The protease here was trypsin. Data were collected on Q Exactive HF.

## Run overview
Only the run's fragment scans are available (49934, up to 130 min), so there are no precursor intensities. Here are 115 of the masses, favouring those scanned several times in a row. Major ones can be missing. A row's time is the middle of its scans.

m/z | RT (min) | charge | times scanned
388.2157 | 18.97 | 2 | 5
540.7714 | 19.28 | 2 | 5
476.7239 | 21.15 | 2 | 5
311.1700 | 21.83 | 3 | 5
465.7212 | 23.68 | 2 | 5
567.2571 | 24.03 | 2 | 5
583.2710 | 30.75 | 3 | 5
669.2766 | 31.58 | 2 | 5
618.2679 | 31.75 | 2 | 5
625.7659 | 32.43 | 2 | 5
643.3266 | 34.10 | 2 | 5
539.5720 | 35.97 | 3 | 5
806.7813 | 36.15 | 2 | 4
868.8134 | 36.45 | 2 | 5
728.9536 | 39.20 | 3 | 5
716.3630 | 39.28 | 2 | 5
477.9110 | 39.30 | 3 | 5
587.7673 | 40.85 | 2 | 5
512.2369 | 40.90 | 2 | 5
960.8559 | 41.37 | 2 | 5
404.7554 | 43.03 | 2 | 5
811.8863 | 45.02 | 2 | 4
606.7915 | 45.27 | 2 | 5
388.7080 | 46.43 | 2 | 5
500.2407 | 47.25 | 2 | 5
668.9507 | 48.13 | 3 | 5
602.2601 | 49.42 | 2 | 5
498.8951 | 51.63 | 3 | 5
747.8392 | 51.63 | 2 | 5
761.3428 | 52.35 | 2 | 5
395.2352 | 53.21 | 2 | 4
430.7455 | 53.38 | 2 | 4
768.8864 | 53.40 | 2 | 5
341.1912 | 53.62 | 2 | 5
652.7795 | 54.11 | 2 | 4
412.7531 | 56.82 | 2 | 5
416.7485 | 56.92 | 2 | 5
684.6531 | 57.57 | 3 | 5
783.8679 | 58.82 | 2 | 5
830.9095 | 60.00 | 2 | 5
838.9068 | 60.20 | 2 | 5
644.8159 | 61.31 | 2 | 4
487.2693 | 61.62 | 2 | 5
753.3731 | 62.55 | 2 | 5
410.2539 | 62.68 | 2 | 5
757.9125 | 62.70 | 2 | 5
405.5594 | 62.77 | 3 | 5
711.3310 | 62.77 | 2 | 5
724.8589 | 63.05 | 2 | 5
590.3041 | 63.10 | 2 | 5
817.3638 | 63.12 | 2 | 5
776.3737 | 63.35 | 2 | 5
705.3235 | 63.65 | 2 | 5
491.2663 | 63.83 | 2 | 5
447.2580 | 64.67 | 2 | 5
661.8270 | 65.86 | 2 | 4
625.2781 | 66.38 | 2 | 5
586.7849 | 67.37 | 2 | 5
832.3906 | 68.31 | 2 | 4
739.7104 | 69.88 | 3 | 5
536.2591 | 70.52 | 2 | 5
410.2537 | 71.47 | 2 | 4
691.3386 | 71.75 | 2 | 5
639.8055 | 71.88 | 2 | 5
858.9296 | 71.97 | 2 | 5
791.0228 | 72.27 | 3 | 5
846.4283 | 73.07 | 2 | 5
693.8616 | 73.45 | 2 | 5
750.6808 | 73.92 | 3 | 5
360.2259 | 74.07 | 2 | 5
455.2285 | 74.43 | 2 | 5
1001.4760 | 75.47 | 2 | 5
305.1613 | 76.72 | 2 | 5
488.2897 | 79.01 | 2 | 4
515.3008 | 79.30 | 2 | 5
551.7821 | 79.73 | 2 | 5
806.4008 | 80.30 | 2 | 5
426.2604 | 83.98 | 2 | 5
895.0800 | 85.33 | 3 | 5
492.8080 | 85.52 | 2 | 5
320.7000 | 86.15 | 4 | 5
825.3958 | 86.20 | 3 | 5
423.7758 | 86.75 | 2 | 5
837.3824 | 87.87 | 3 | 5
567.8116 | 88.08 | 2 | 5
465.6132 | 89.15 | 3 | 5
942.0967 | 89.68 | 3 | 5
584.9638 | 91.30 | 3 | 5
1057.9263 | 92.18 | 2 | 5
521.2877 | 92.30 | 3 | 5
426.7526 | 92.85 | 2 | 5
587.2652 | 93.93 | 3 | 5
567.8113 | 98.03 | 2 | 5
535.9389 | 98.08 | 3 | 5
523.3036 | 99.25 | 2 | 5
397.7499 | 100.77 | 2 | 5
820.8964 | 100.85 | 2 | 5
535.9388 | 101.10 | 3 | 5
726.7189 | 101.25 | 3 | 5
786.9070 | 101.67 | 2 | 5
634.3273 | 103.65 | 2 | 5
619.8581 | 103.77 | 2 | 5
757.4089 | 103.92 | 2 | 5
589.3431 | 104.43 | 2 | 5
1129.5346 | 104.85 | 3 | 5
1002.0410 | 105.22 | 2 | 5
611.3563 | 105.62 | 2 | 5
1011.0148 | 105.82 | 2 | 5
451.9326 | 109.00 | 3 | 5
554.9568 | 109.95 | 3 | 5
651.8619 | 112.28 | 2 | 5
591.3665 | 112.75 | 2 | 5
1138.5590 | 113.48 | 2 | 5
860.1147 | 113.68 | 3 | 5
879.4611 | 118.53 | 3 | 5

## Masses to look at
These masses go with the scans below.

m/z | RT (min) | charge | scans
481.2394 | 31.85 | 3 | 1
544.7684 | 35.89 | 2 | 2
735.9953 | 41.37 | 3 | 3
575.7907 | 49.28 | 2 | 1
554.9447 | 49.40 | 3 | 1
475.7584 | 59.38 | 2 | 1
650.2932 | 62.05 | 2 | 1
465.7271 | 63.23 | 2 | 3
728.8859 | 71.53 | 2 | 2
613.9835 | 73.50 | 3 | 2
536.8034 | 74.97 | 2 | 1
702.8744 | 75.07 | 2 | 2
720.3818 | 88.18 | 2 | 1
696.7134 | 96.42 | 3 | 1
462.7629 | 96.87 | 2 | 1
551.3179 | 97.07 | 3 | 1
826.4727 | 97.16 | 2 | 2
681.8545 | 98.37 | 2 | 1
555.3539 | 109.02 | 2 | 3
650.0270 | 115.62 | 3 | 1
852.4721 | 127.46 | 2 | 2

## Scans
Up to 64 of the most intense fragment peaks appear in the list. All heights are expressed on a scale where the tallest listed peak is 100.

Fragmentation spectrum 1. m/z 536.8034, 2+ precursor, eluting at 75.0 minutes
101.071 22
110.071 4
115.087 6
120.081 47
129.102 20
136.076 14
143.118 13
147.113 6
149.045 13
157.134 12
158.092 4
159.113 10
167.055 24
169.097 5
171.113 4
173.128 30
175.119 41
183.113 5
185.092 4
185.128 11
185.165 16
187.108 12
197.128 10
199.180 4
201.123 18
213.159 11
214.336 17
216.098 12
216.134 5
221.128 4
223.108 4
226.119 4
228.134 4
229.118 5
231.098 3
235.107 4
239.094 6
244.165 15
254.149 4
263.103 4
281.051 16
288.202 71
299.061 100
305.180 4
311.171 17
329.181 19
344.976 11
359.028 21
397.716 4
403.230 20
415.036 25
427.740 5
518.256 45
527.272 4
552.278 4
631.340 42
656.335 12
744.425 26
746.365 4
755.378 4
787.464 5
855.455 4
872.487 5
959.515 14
Peaks accounted for: y1+ = 175.119; y2+ = 288.202; y3+ = 403.230; y4+ = 518.256; y5+ = 631.340; y6+ = 744.425; y7+ = 872.487; y8+ = 959.515; b2+ = 201.123; b3+ = 329.181; y1-NH3+ = 158.092; y7-NH3+ = 855.455; y7-H2O++ = 427.740; b2-H2O+ = 183.113; b3-H2O+ = 311.171; a2+ = 173.128; immonium Q = 101.071
Proposed peptides:
#1 LSQLLN[Deamidated]DIR	confident

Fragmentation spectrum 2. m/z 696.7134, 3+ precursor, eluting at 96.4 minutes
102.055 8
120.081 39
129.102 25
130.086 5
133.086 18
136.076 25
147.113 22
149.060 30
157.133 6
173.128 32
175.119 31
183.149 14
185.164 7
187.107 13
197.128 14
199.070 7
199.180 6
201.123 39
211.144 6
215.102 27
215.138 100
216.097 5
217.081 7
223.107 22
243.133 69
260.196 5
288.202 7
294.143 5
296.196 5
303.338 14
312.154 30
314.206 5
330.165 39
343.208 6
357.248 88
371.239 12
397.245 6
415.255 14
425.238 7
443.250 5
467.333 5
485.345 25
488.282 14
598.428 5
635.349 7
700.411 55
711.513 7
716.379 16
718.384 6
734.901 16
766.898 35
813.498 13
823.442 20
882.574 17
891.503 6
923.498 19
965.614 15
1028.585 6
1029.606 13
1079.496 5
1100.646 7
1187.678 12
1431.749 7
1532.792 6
Peaks accounted for: y1+ = 147.113; y2+ = 260.196; y3+ = 357.248; y4+ = 485.345; y5+ = 598.428; y6+ = 711.513; y8+ = 882.574; y9+ = 1029.606; y10+ = 1100.646; y11+ = 1187.678; y13+ = 1431.749; y13++ = 716.379; y14+ = 1532.792; y14++ = 766.898; y15++ = 823.442; y17++ = 923.498; b2+ = 243.133; b3+ = 330.165; b4+ = 443.250; y1-H2O+ = 129.102; y1-NH3+ = 130.086; y4-H2O+ = 467.333; y9-CH4SO+ = 965.614; y14-CH4SO++ = 734.901; y17-CH4SO++ = 891.503; b3-H2O+ = 312.154; b4-H2O+ = 425.238; a2+ = 215.138; a4+ = 415.255; internal-SL-CO = 173.128; internal-PL-CO = 183.149; internal-Q[Deamidated]S-H2O = 199.070; internal-SL = 201.123; internal-PL = 211.144; internal-Q[Deamidated]S = 217.081; internal-SLL-H2O = 296.196; internal-SLL = 314.206; immonium E = 102.055
Proposed peptides:
#1 LQ[Deamidated]SLLTDESAM[Oxidation]GNILKPLK	confident

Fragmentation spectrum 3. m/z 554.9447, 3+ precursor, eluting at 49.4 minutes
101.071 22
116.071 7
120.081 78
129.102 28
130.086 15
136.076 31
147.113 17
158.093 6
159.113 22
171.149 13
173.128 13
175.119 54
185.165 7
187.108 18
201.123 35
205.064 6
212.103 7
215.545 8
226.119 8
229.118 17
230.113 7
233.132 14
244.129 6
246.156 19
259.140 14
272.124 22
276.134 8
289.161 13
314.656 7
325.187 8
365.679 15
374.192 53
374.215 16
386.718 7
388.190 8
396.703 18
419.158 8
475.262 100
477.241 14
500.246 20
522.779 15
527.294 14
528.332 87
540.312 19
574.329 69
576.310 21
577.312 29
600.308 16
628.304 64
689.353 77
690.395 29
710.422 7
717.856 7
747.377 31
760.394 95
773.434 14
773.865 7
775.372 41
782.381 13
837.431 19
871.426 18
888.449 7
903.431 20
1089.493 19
Peaks accounted for: y1+ = 175.119; y2+ = 246.156; y3+ = 374.215; y4+ = 475.262; y5+ = 574.329; y6+ = 689.353; y7+ = 760.394; y8+ = 888.449; y12++ = 717.856; y13++ = 782.381; b2+ = 229.118; b4+ = 500.246; b5+ = 628.304; b5++ = 314.656; b6+ = 775.372; b6++ = 388.190; b7+ = 903.431; b9+ = 1089.493; y1-NH3+ = 158.093; y8-NH3+ = 871.426; y13-NH3++ = 773.865; a2+ = 201.123; a5+ = 600.308; a6+ = 747.377; internal-TQ-H2O = 212.103; internal-TQ = 230.113; internal-QF = 276.134; immonium Q = 101.071; immonium F = 120.081
Proposed peptides:
#1 VERDQFQADVTQAR	confident

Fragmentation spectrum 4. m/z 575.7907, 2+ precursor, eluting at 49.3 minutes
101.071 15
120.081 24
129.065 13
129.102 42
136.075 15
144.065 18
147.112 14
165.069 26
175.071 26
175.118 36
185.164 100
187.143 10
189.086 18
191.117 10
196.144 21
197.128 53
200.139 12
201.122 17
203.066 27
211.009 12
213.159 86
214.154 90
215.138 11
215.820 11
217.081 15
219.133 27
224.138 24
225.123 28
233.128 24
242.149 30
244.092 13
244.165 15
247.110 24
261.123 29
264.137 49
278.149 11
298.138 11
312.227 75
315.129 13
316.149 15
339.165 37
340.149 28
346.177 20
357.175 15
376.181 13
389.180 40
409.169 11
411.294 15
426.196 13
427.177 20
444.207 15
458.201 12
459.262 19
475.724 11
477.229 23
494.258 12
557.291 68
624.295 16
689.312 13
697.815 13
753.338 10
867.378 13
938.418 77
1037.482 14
Peaks accounted for: y1+ = 147.112; y3+ = 376.181; y4+ = 477.229; y5+ = 624.295; y6+ = 753.338; y7+ = 867.378; y8+ = 938.418; y9+ = 1037.482; b2+ = 213.159; y1-H2O+ = 129.102; a2+ = 185.164; internal-ANE = 315.129; immonium F = 120.081
Proposed peptides:
#1 IVANEFTNDK	confident

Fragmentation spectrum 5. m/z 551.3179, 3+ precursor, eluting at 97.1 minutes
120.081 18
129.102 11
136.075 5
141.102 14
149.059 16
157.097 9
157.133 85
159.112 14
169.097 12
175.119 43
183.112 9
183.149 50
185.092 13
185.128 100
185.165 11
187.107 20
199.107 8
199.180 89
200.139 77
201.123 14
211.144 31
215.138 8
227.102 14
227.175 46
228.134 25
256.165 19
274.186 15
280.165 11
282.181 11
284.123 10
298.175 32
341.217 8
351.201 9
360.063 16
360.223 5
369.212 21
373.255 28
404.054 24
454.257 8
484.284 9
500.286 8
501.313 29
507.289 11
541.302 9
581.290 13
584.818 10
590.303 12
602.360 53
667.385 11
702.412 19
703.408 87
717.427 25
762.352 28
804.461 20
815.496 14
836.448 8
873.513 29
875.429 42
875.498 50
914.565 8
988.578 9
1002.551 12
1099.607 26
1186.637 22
Peaks accounted for: -
Proposed peptides: no peptide assigned

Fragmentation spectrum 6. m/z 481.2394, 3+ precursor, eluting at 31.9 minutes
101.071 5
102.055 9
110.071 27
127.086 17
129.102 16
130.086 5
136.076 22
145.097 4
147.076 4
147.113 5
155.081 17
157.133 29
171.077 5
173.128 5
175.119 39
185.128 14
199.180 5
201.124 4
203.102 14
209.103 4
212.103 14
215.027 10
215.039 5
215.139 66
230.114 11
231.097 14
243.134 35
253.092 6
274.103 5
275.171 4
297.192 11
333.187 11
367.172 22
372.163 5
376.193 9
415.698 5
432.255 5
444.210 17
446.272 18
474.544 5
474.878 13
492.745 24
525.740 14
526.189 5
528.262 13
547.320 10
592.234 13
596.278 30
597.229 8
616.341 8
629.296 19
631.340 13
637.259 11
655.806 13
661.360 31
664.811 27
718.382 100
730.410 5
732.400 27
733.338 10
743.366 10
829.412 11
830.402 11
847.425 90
Peaks accounted for: y1+ = 175.119; y3+ = 333.187; y4+ = 432.255; y7+ = 661.360; y8+ = 732.400; y9+ = 847.425; y10++ = 492.745; y11++ = 528.262; y13++ = 629.296; y14++ = 664.811; b2+ = 185.128; y9-H2O+ = 829.412; y9-NH3+ = 830.402; y9-NH3++ = 415.698; y14-H2O++ = 655.806; a2+ = 157.133; internal-GAT-H2O = 212.103; internal-GAT = 230.114; internal-ASD = 274.103; immonium H = 110.071
Proposed peptides:
#1 IASDAHDAGATVASR	confident

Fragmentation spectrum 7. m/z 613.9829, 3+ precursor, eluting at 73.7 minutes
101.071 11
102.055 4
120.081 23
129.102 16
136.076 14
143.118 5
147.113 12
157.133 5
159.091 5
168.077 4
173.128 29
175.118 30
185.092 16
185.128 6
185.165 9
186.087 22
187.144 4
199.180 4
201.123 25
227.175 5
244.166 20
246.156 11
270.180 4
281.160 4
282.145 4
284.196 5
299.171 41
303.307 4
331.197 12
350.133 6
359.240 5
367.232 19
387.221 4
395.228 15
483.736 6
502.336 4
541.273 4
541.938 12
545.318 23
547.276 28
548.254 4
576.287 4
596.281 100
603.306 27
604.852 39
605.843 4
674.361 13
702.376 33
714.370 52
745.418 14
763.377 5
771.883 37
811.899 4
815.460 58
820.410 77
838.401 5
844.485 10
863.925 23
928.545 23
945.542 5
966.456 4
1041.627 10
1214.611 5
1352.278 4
Peaks accounted for: y1+ = 175.118; y2+ = 246.156; y3+ = 359.240; y4+ = 545.318; y5+ = 674.361; y10+ = 1214.611; y12++ = 714.370; y13++ = 771.883; y14++ = 820.410; y14+++ = 547.276; y15++ = 863.925; y15+++ = 576.287; b2+ = 201.123; y13-NH3++ = 763.377; y14-NH3++ = 811.899; a2+ = 173.128; a3+ = 270.180; immonium Q = 101.071; immonium E = 102.055; immonium W = 159.091
Proposed peptides:
#1 ISPDGRPVSEQEWLAR	confident
Probable second peptide in the scan: QGLILVNSASPK, 2+, precursor 613.86. Ions: y1+ = 147.113; b2+ = 186.087; y2+ = 244.166; b3+ = 299.171; y3+ = 331.197; y6+ = 603.306; y7+ = 702.376; y8+ = 815.460; y9+ = 928.545; y10+ = 1041.627

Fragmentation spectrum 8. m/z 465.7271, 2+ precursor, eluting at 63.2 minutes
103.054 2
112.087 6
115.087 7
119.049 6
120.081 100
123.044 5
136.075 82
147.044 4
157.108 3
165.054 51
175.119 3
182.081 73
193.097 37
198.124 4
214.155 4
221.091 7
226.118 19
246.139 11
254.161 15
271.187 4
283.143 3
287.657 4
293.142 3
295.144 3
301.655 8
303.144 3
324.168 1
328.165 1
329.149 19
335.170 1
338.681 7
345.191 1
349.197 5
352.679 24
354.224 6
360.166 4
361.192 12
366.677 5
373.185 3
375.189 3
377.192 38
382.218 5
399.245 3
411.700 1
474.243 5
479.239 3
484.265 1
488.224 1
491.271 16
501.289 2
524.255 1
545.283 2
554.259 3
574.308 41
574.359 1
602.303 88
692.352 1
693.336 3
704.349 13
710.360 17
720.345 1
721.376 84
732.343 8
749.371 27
Peaks accounted for: y1+ = 182.081; y2+ = 329.149; y4+ = 554.259; y5+ = 710.360; b2+ = 221.091; b3+ = 377.192; b4+ = 474.243; b5+ = 602.303; b5++ = 301.655; b6+ = 749.371; b6++ = 375.189; y5-NH3+ = 693.336; b3-NH3+ = 360.166; b5-NH3++ = 293.142; b6-NH3+ = 732.343; b6-NH3++ = 366.677; a2+ = 193.097; a3+ = 349.197; a5+ = 574.308; a6+ = 721.376; internal-PQ-CO = 198.124; internal-PQ = 226.118; internal-RP = 254.161; internal-PQF = 373.185; internal-RPQ = 382.218; internal-YRPQ = 545.283; immonium R-NH3 = 112.087; immonium F = 120.081; immonium Y = 136.075
Proposed peptides:
#1 GYRPQFY	probable

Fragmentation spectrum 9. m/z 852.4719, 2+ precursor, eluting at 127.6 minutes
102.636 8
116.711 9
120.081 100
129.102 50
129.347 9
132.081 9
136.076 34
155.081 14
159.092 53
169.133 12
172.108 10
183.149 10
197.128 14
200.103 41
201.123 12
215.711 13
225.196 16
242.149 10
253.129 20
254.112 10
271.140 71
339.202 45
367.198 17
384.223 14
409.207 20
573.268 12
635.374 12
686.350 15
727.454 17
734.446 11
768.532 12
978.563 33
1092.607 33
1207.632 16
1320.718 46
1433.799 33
Peaks accounted for: y3+ = 409.207; y5+ = 635.374; y6+ = 734.446; y8+ = 978.563; y9+ = 1092.607; y10+ = 1207.632; y11+ = 1320.718; y12+ = 1433.799; b2+ = 200.103; b3+ = 271.140; b4+ = 384.223; y1-H2O+ = 129.102; b3-H2O+ = 253.129; b3-NH3+ = 254.112; b4-NH3+ = 367.198; a2+ = 172.108; immonium F = 120.081
Proposed peptides:
#1 QAAILDNPFVLLFDK	confident

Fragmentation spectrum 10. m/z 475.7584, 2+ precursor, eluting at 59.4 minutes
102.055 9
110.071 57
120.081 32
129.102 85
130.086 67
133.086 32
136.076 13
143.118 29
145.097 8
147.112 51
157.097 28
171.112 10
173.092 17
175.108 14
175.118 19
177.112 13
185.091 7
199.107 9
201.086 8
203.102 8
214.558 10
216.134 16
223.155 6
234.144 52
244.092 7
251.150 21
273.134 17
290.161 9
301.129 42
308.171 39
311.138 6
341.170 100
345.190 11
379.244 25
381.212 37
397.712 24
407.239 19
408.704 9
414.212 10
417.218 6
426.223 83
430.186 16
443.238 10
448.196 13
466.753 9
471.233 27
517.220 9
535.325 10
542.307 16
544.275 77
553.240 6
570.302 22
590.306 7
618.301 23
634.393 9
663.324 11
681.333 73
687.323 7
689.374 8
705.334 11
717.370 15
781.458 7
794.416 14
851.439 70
Peaks accounted for: y1+ = 147.112; y2+ = 234.144; y3+ = 381.212; y4+ = 544.275; y5+ = 681.333; y5++ = 341.170; y6+ = 794.416; y6++ = 397.712; y7+ = 851.439; y7++ = 426.223; b2+ = 157.097; b4+ = 407.239; b5+ = 570.302; b6+ = 717.370; y1-NH3+ = 130.086; y2-H2O+ = 216.134; y5-H2O+ = 663.324; y7-H2O++ = 417.218; a2+ = 129.102; a4+ = 379.244; a5+ = 542.307; a6+ = 689.374; precursor-H2O++ = 466.753; internal-GL-CO = 143.118; internal-GL = 171.112; internal-LH-CO = 223.155; internal-LH = 251.150; internal-HY-CO = 273.134; internal-HY = 301.129; internal-GLH = 308.171; internal-YF = 311.138; internal-LHY = 414.212; internal-HYF = 448.196; internal-GLHY = 471.233; immonium H = 110.071; immonium F = 120.081; immonium Y = 136.076
Proposed peptides:
#1 VGLHYFSK	confident

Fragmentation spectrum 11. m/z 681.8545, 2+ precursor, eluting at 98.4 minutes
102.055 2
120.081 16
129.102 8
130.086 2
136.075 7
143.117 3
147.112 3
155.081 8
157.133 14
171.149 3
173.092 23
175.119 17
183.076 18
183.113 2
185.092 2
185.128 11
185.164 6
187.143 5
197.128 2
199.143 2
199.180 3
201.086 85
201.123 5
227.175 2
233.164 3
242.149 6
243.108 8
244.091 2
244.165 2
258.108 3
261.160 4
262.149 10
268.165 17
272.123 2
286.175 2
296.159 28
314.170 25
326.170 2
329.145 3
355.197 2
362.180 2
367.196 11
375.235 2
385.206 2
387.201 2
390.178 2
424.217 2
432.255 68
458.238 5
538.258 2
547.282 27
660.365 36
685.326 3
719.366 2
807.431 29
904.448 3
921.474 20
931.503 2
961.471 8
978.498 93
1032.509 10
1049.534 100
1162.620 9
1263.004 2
Peaks accounted for: y1+ = 175.119; y2+ = 262.149; y3+ = 375.235; y4+ = 432.255; y5+ = 547.282; y6+ = 660.365; y7+ = 807.431; y8+ = 921.474; y9+ = 978.498; y10+ = 1049.534; y11+ = 1162.620; b2+ = 201.086; b3+ = 314.170; b4+ = 385.206; y8-NH3+ = 904.448; y9-NH3+ = 961.471; y10-NH3+ = 1032.509; b2-H2O+ = 183.076; b3-H2O+ = 296.159; b4-H2O+ = 367.196; b5-H2O+ = 424.217; b6-H2O+ = 538.258; b7-H2O+ = 685.326; a1+ = 102.055; a2+ = 173.092; a3+ = 286.175; internal-AI-CO = 157.133; internal-LS-H2O = 183.113; internal-AI = 185.128; internal-LS = 201.123; internal-FL-CO = 233.164; internal-IAG = 242.149; internal-AGN = 243.108; internal-FL = 261.160; internal-AGNF = 390.178; immonium F = 120.081
Proposed peptides:
#1 EAIAGNFLDGLSR	confident

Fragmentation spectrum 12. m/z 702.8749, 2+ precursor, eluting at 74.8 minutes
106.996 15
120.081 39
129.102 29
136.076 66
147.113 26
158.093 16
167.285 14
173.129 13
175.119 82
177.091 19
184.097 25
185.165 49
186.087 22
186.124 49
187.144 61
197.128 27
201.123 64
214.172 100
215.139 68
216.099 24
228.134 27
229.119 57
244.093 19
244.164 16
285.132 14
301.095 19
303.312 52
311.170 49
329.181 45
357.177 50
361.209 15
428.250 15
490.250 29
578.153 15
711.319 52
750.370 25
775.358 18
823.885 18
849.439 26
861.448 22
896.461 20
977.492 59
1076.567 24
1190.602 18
Peaks accounted for: y1+ = 147.113; y3+ = 361.209; y4+ = 490.250; y6+ = 750.370; y7+ = 849.439; y8+ = 977.492; y9+ = 1076.567; y10+ = 1190.602; b2+ = 215.139; b3+ = 329.181; b4+ = 428.250; y1-H2O+ = 129.102; b2-H2O+ = 197.128; b3-H2O+ = 311.170; a2+ = 187.144
Proposed peptides:
#1 ITNVQVIM[Oxidation]EVDK	confident

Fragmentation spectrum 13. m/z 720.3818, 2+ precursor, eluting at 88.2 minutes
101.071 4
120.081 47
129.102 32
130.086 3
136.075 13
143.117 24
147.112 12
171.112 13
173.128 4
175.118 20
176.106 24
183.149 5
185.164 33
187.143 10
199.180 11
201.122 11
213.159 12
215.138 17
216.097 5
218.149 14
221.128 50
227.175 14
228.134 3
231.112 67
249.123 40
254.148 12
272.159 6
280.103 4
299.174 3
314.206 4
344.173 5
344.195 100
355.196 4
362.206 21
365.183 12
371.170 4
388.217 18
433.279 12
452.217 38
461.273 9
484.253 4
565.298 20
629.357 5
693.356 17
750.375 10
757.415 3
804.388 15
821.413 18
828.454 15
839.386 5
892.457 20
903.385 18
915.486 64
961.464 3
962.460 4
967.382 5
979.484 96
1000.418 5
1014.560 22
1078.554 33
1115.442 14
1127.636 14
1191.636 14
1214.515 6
Peaks accounted for: y1+ = 147.112; y2+ = 218.149; y3+ = 365.183; y4+ = 452.217; y5+ = 565.298; y6+ = 693.356; y7+ = 821.413; y8+ = 892.457; y9+ = 979.484; y10+ = 1078.554; y11+ = 1191.636; b2+ = 249.123; b3+ = 362.206; b4+ = 461.273; y1-H2O+ = 129.102; y1-NH3+ = 130.086; y2-NH3+ = 201.122; y4-CH4SO+ = 388.217; y6-CH4SO+ = 629.357; y7-CH4SO+ = 757.415; y7-NH3+ = 804.388; y8-CH4SO+ = 828.454; y9-CH4SO+ = 915.486; y9-H2O+ = 961.464; y9-NH3+ = 962.460; y10-CH4SO+ = 1014.560; y11-CH4SO+ = 1127.636; b2-H2O+ = 231.112; b3-H2O+ = 344.195; a2+ = 221.128; a4+ = 433.279; internal-LV-CO = 185.164; internal-TL-CO = 187.143; internal-LV = 213.159; internal-TL = 215.138; internal-TLV = 314.206; immonium Q = 101.071; immonium F = 120.081
Proposed peptides:
#1 FTLVSAQQLSM[Oxidation]AK	confident

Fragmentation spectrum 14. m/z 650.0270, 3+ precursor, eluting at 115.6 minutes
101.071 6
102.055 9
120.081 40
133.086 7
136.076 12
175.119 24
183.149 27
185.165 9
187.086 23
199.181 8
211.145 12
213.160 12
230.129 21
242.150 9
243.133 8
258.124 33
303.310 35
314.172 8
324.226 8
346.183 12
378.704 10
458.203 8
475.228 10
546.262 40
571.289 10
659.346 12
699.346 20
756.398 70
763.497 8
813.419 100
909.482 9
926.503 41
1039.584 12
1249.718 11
Peaks accounted for: y1+ = 175.119; y3+ = 346.183; y4+ = 475.228; y5+ = 546.262; y6+ = 659.346; y7+ = 756.398; y7++ = 378.704; y8+ = 813.419; y9+ = 926.503; y10+ = 1039.584; y12+ = 1249.718; b2+ = 258.124; b4+ = 458.203; b5+ = 571.289; b6+ = 699.346; b8+ = 909.482; a2+ = 230.129; internal-PL-CO = 183.149; internal-PL = 211.145; internal-LQ = 242.150; internal-EL = 243.133; internal-AEL = 314.172; internal-PLL = 324.226; immonium Q = 101.071; immonium E = 102.055
Proposed peptides:
#1 AWAELQPLLIGPLAEGNR	confident

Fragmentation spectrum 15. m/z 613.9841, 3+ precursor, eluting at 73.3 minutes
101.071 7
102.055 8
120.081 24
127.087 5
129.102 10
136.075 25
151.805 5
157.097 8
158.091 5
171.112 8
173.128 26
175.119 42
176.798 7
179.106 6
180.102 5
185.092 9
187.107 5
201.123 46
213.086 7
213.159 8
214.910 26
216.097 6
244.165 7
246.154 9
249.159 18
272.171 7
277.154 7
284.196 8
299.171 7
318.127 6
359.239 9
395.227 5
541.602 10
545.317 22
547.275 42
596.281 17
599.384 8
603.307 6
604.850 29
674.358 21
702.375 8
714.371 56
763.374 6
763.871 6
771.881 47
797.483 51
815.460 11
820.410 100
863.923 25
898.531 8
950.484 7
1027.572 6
Same precursor as scan 7 and at about the same time. Recurring here: that scan's y3+, y4+, y5+, y12++, y13++, y14++, y14+++ and y15++.
Peaks accounted for: y1+ = 175.119; y2+ = 246.154; y3+ = 359.239; y4+ = 545.317; y5+ = 674.358; y12++ = 714.371; y13++ = 771.881; y14++ = 820.410; y14+++ = 547.275; y15++ = 863.923; b2+ = 201.123; y1-NH3+ = 158.091; y13-NH3++ = 763.374; a2+ = 173.128; internal-SP-CO = 157.097; internal-SP = 185.092; internal-VS = 187.107; internal-PD = 213.086; immonium Q = 101.071; immonium E = 102.055; y13-NH3++ 13C = 763.871
Proposed peptides:
#1 ISPDGRPVSEQEWLAR	confident
Probable second peptide in the scan: QGLILVNSASPK, 2+, precursor 613.86. Ions: y2+ = 244.165; b3+ = 299.171; y6+ = 603.307; y7+ = 702.375; y8+ = 815.460

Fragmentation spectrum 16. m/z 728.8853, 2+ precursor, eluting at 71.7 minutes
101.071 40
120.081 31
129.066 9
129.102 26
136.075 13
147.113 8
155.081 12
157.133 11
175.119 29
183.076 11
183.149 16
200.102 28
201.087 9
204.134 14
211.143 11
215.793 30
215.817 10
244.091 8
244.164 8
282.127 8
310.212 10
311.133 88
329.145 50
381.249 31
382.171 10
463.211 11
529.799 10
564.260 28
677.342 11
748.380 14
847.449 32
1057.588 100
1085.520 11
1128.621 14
Peaks accounted for: y1+ = 147.113; y2+ = 204.134; y5+ = 463.211; y6+ = 564.260; y7+ = 677.342; y8+ = 748.380; y9+ = 847.449; y11+ = 1057.588; y12+ = 1128.621; b2+ = 201.087; b3+ = 329.145; y1-H2O+ = 129.102; b2-H2O+ = 183.076; b3-H2O+ = 311.133; b4-H2O+ = 382.171; internal-PI-CO = 183.149; internal-AQ = 200.102; internal-PI = 211.143; internal-PIV = 310.212; internal-APIV = 381.249; immonium Q = 101.071
Proposed peptides:
#1 EAQAPIVAITGSN[Deamidated]GK	probable

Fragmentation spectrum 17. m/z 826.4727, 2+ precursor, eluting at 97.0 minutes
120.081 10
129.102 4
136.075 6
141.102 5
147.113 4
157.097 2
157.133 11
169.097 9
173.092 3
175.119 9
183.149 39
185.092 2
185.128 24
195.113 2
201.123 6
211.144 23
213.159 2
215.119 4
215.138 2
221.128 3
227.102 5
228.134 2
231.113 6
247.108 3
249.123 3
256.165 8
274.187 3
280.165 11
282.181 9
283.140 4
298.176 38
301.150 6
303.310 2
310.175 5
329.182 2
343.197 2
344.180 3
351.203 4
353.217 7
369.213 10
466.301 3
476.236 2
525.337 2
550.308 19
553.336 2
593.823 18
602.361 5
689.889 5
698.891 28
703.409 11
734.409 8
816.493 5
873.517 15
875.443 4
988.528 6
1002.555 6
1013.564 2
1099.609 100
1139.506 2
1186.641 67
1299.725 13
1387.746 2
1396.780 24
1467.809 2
Peaks accounted for: -
Proposed peptides: unknown

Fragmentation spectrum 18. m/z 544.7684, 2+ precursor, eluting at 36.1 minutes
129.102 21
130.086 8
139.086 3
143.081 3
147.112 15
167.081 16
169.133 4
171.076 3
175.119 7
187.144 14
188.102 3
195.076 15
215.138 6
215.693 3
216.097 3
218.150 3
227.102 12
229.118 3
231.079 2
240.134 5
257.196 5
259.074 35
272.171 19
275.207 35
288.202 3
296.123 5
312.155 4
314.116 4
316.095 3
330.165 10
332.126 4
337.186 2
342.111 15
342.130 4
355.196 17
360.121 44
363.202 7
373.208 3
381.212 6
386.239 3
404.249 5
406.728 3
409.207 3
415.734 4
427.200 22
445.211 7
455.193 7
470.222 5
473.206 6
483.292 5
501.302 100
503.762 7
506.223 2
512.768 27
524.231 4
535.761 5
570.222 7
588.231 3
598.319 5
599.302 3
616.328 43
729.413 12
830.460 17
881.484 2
Peaks accounted for: y1+ = 147.112; y2+ = 275.207; y3+ = 404.249; y4+ = 501.302; y5+ = 616.328; y6+ = 729.413; y7+ = 830.460; y7++ = 415.734; b2+ = 259.074; b3+ = 360.121; b4+ = 473.206; b5+ = 588.231; y1-H2O+ = 129.102; y1-NH3+ = 130.086; y2-H2O+ = 257.196; y3-H2O+ = 386.239; y4-H2O+ = 483.292; y5-H2O+ = 598.319; y5-NH3+ = 599.302; y7-H2O++ = 406.728; b2-CH4SO+ = 195.076; b3-CH4SO+ = 296.123; b3-H2O+ = 342.111; b4-CH4SO+ = 409.207; b4-H2O+ = 455.193; b5-CH4SO+ = 524.231; b5-H2O+ = 570.222; a2+ = 231.079; a3+ = 332.126; a4+ = 445.211; precursor-CH4SO++ = 512.768; precursor-H2O++ = 535.761; internal-TI-CO = 187.144; internal-TI = 215.138; internal-PE = 227.102; internal-ID = 229.118; internal-TID-H2O = 312.155; internal-TID = 330.165; internal-PEK-H2O = 337.186; internal-DPE = 342.130; internal-PEK = 355.196; internal-DPEK = 470.222
Proposed peptides:
#1 [Gln->pyro-Glu]-QM[Oxidation]TIDPEKK	confident

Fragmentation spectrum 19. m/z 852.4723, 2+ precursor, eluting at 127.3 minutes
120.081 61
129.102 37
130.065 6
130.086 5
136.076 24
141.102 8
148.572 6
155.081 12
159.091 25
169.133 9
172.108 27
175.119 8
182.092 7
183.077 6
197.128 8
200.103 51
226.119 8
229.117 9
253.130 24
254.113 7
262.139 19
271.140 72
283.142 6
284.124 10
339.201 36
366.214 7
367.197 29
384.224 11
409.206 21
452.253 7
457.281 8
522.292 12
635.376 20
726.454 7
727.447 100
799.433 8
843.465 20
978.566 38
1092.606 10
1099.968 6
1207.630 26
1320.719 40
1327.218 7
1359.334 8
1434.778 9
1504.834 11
The same precursor as scan 9 and at about the same time. The peaks in common include scan 9's b3+, b4+, y3+, y5+, y8+, y9+, y10+ and y11+.
Peaks accounted for: y2+ = 262.139; y3+ = 409.206; y4+ = 522.292; y5+ = 635.376; y8+ = 978.566; y9+ = 1092.606; y10+ = 1207.630; y11+ = 1320.719; y13+ = 1504.834; b2+ = 200.103; b3+ = 271.140; b4+ = 384.224; y1-H2O+ = 129.102; y1-NH3+ = 130.086; b2-H2O+ = 182.092; b2-NH3+ = 183.077; b3-H2O+ = 253.130; b3-NH3+ = 254.113; b4-H2O+ = 366.214; b4-NH3+ = 367.197; a2+ = 172.108; precursor-H2O++ = 843.465; internal-LD = 229.117; internal-PFVL = 457.281; immonium F = 120.081
Proposed peptides:
#1 QAAILDNPFVLLFDK	confident

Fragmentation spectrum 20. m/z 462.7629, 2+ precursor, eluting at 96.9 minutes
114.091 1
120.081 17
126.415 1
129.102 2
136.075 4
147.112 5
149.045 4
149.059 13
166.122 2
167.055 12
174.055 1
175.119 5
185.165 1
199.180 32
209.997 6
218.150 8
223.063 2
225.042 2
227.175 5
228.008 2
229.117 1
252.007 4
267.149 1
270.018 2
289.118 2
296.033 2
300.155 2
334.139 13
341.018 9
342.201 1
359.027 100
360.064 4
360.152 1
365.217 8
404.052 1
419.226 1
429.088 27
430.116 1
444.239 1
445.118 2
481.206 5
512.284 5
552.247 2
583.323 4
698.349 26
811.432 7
Peaks accounted for: y1+ = 147.112; y2+ = 218.150; y3+ = 365.217; y4+ = 512.284; y5+ = 583.323; y6+ = 698.349; y7+ = 811.432; b2+ = 227.175; b3+ = 342.201; y1-H2O+ = 129.102; a2+ = 199.180; internal-LDA = 300.155; internal-DAF = 334.139; internal-DAFF = 481.206; immonium F = 120.081
Proposed peptides:
#1 LLDAFFAK	confident

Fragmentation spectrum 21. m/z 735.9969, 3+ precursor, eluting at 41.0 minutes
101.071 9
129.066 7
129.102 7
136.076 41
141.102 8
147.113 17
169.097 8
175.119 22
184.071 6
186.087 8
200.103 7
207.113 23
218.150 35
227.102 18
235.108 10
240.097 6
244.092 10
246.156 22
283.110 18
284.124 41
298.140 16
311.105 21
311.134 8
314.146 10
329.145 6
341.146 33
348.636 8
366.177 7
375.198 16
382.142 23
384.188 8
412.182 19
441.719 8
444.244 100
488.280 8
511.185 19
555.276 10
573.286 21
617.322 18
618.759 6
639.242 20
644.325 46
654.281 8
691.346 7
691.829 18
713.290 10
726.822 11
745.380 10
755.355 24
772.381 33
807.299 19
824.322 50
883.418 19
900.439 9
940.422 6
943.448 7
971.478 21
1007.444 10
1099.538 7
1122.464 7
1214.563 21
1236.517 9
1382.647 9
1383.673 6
Peaks accounted for: y1+ = 147.113; y2+ = 218.150; y4+ = 444.244; y5+ = 573.286; y6+ = 644.325; y7+ = 772.381; y8+ = 900.439; y9+ = 971.478; y11+ = 1099.538; y12+ = 1214.563; y14+ = 1382.647; y14++ = 691.829; b2+ = 311.105; b3+ = 382.142; b4+ = 511.185; b5+ = 639.242; b7+ = 824.322; y1-H2O+ = 129.102; y5-H2O+ = 555.276; y7-NH3+ = 755.355; y8-NH3+ = 883.418; y8-H2O++ = 441.719; b7-NH3+ = 807.299; a2+ = 283.110; internal-GA = 129.066; internal-PA-CO = 141.102; internal-PA = 169.097; internal-QG = 186.087; internal-AQ = 200.103; internal-YA-CO = 207.113; internal-EP = 227.102; internal-YA = 235.108; internal-ADG = 244.092; internal-PAD = 284.124; internal-AEP = 298.140; internal-AEQ-H2O = 311.134; internal-QGQ = 314.146; internal-AEQ = 329.145; internal-PADG = 341.146; internal-QPAD = 412.182; immonium Q = 101.071; immonium Y = 136.076
Proposed peptides:
#1 M[Oxidation]YAEQGQPADGAAQQAEPEAK	confident

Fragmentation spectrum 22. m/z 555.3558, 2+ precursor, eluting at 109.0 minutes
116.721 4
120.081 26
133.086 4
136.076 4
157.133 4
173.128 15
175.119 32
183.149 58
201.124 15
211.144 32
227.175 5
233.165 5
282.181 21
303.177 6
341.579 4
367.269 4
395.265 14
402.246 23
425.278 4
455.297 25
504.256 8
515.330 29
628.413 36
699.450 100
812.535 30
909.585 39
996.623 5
Peaks accounted for: y1+ = 175.119; y2+ = 303.177; y3+ = 402.246; y4+ = 515.330; y5+ = 628.413; y6+ = 699.450; y7+ = 812.535; y8+ = 909.585; y8++ = 455.297; y9+ = 996.623; b2+ = 201.124; a2+ = 173.128; internal-PL-CO = 183.149; internal-PL = 211.144; internal-LL = 227.175; internal-PLA = 282.181; internal-PLAL = 395.265
Proposed peptides:
#1 ISPLALLVQR	confident

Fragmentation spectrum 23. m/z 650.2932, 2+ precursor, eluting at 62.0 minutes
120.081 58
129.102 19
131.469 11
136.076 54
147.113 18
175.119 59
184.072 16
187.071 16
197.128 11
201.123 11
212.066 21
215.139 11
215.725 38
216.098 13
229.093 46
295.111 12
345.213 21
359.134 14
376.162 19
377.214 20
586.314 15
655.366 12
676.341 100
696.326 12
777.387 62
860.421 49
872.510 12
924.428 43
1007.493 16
Peaks accounted for: y1+ = 175.119; y5+ = 676.341; y6+ = 777.387; y7+ = 924.428; b2+ = 229.093; b3+ = 376.162; y7-CH4SO+ = 860.421; y8-CH4SO+ = 1007.493; b2-NH3+ = 212.066; b3-NH3+ = 359.134; internal-FM[Oxidation] = 295.111; immonium F = 120.081
Proposed peptides:
#1 NNFM[Oxidation]TPEQFR	confident

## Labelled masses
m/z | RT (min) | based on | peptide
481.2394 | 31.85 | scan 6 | IASDAHDAGATVASR
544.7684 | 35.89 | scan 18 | [Gln->pyro-Glu]-QM[Oxidation]TIDPEKK
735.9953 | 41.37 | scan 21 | M[Oxidation]YAEQGQPADGAAQQAEPEAK
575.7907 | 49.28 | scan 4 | IVANEFTNDK
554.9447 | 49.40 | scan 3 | VERDQFQADVTQAR
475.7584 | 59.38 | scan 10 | VGLHYFSK
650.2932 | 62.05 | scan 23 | NNFM[Oxidation]TPEQFR
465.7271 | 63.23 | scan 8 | GYRPQFY
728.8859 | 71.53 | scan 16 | EAQAPIVAITGSN[Deamidated]GK
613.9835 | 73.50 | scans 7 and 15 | ISPDGRPVSEQEWLAR
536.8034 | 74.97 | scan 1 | LSQLLN[Deamidated]DIR
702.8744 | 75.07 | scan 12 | ITNVQVIM[Oxidation]EVDK
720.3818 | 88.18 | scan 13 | FTLVSAQQLSM[Oxidation]AK
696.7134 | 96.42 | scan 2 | LQ[Deamidated]SLLTDESAM[Oxidation]GNILKPLK
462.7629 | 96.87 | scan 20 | LLDAFFAK
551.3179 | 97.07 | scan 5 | not assigned
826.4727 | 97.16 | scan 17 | not assigned
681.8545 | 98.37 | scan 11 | EAIAGNFLDGLSR
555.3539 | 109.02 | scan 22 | ISPLALLVQR
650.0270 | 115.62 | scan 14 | AWAELQPLLIGPLAEGNR
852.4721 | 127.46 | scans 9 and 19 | QAAILDNPFVLLFDK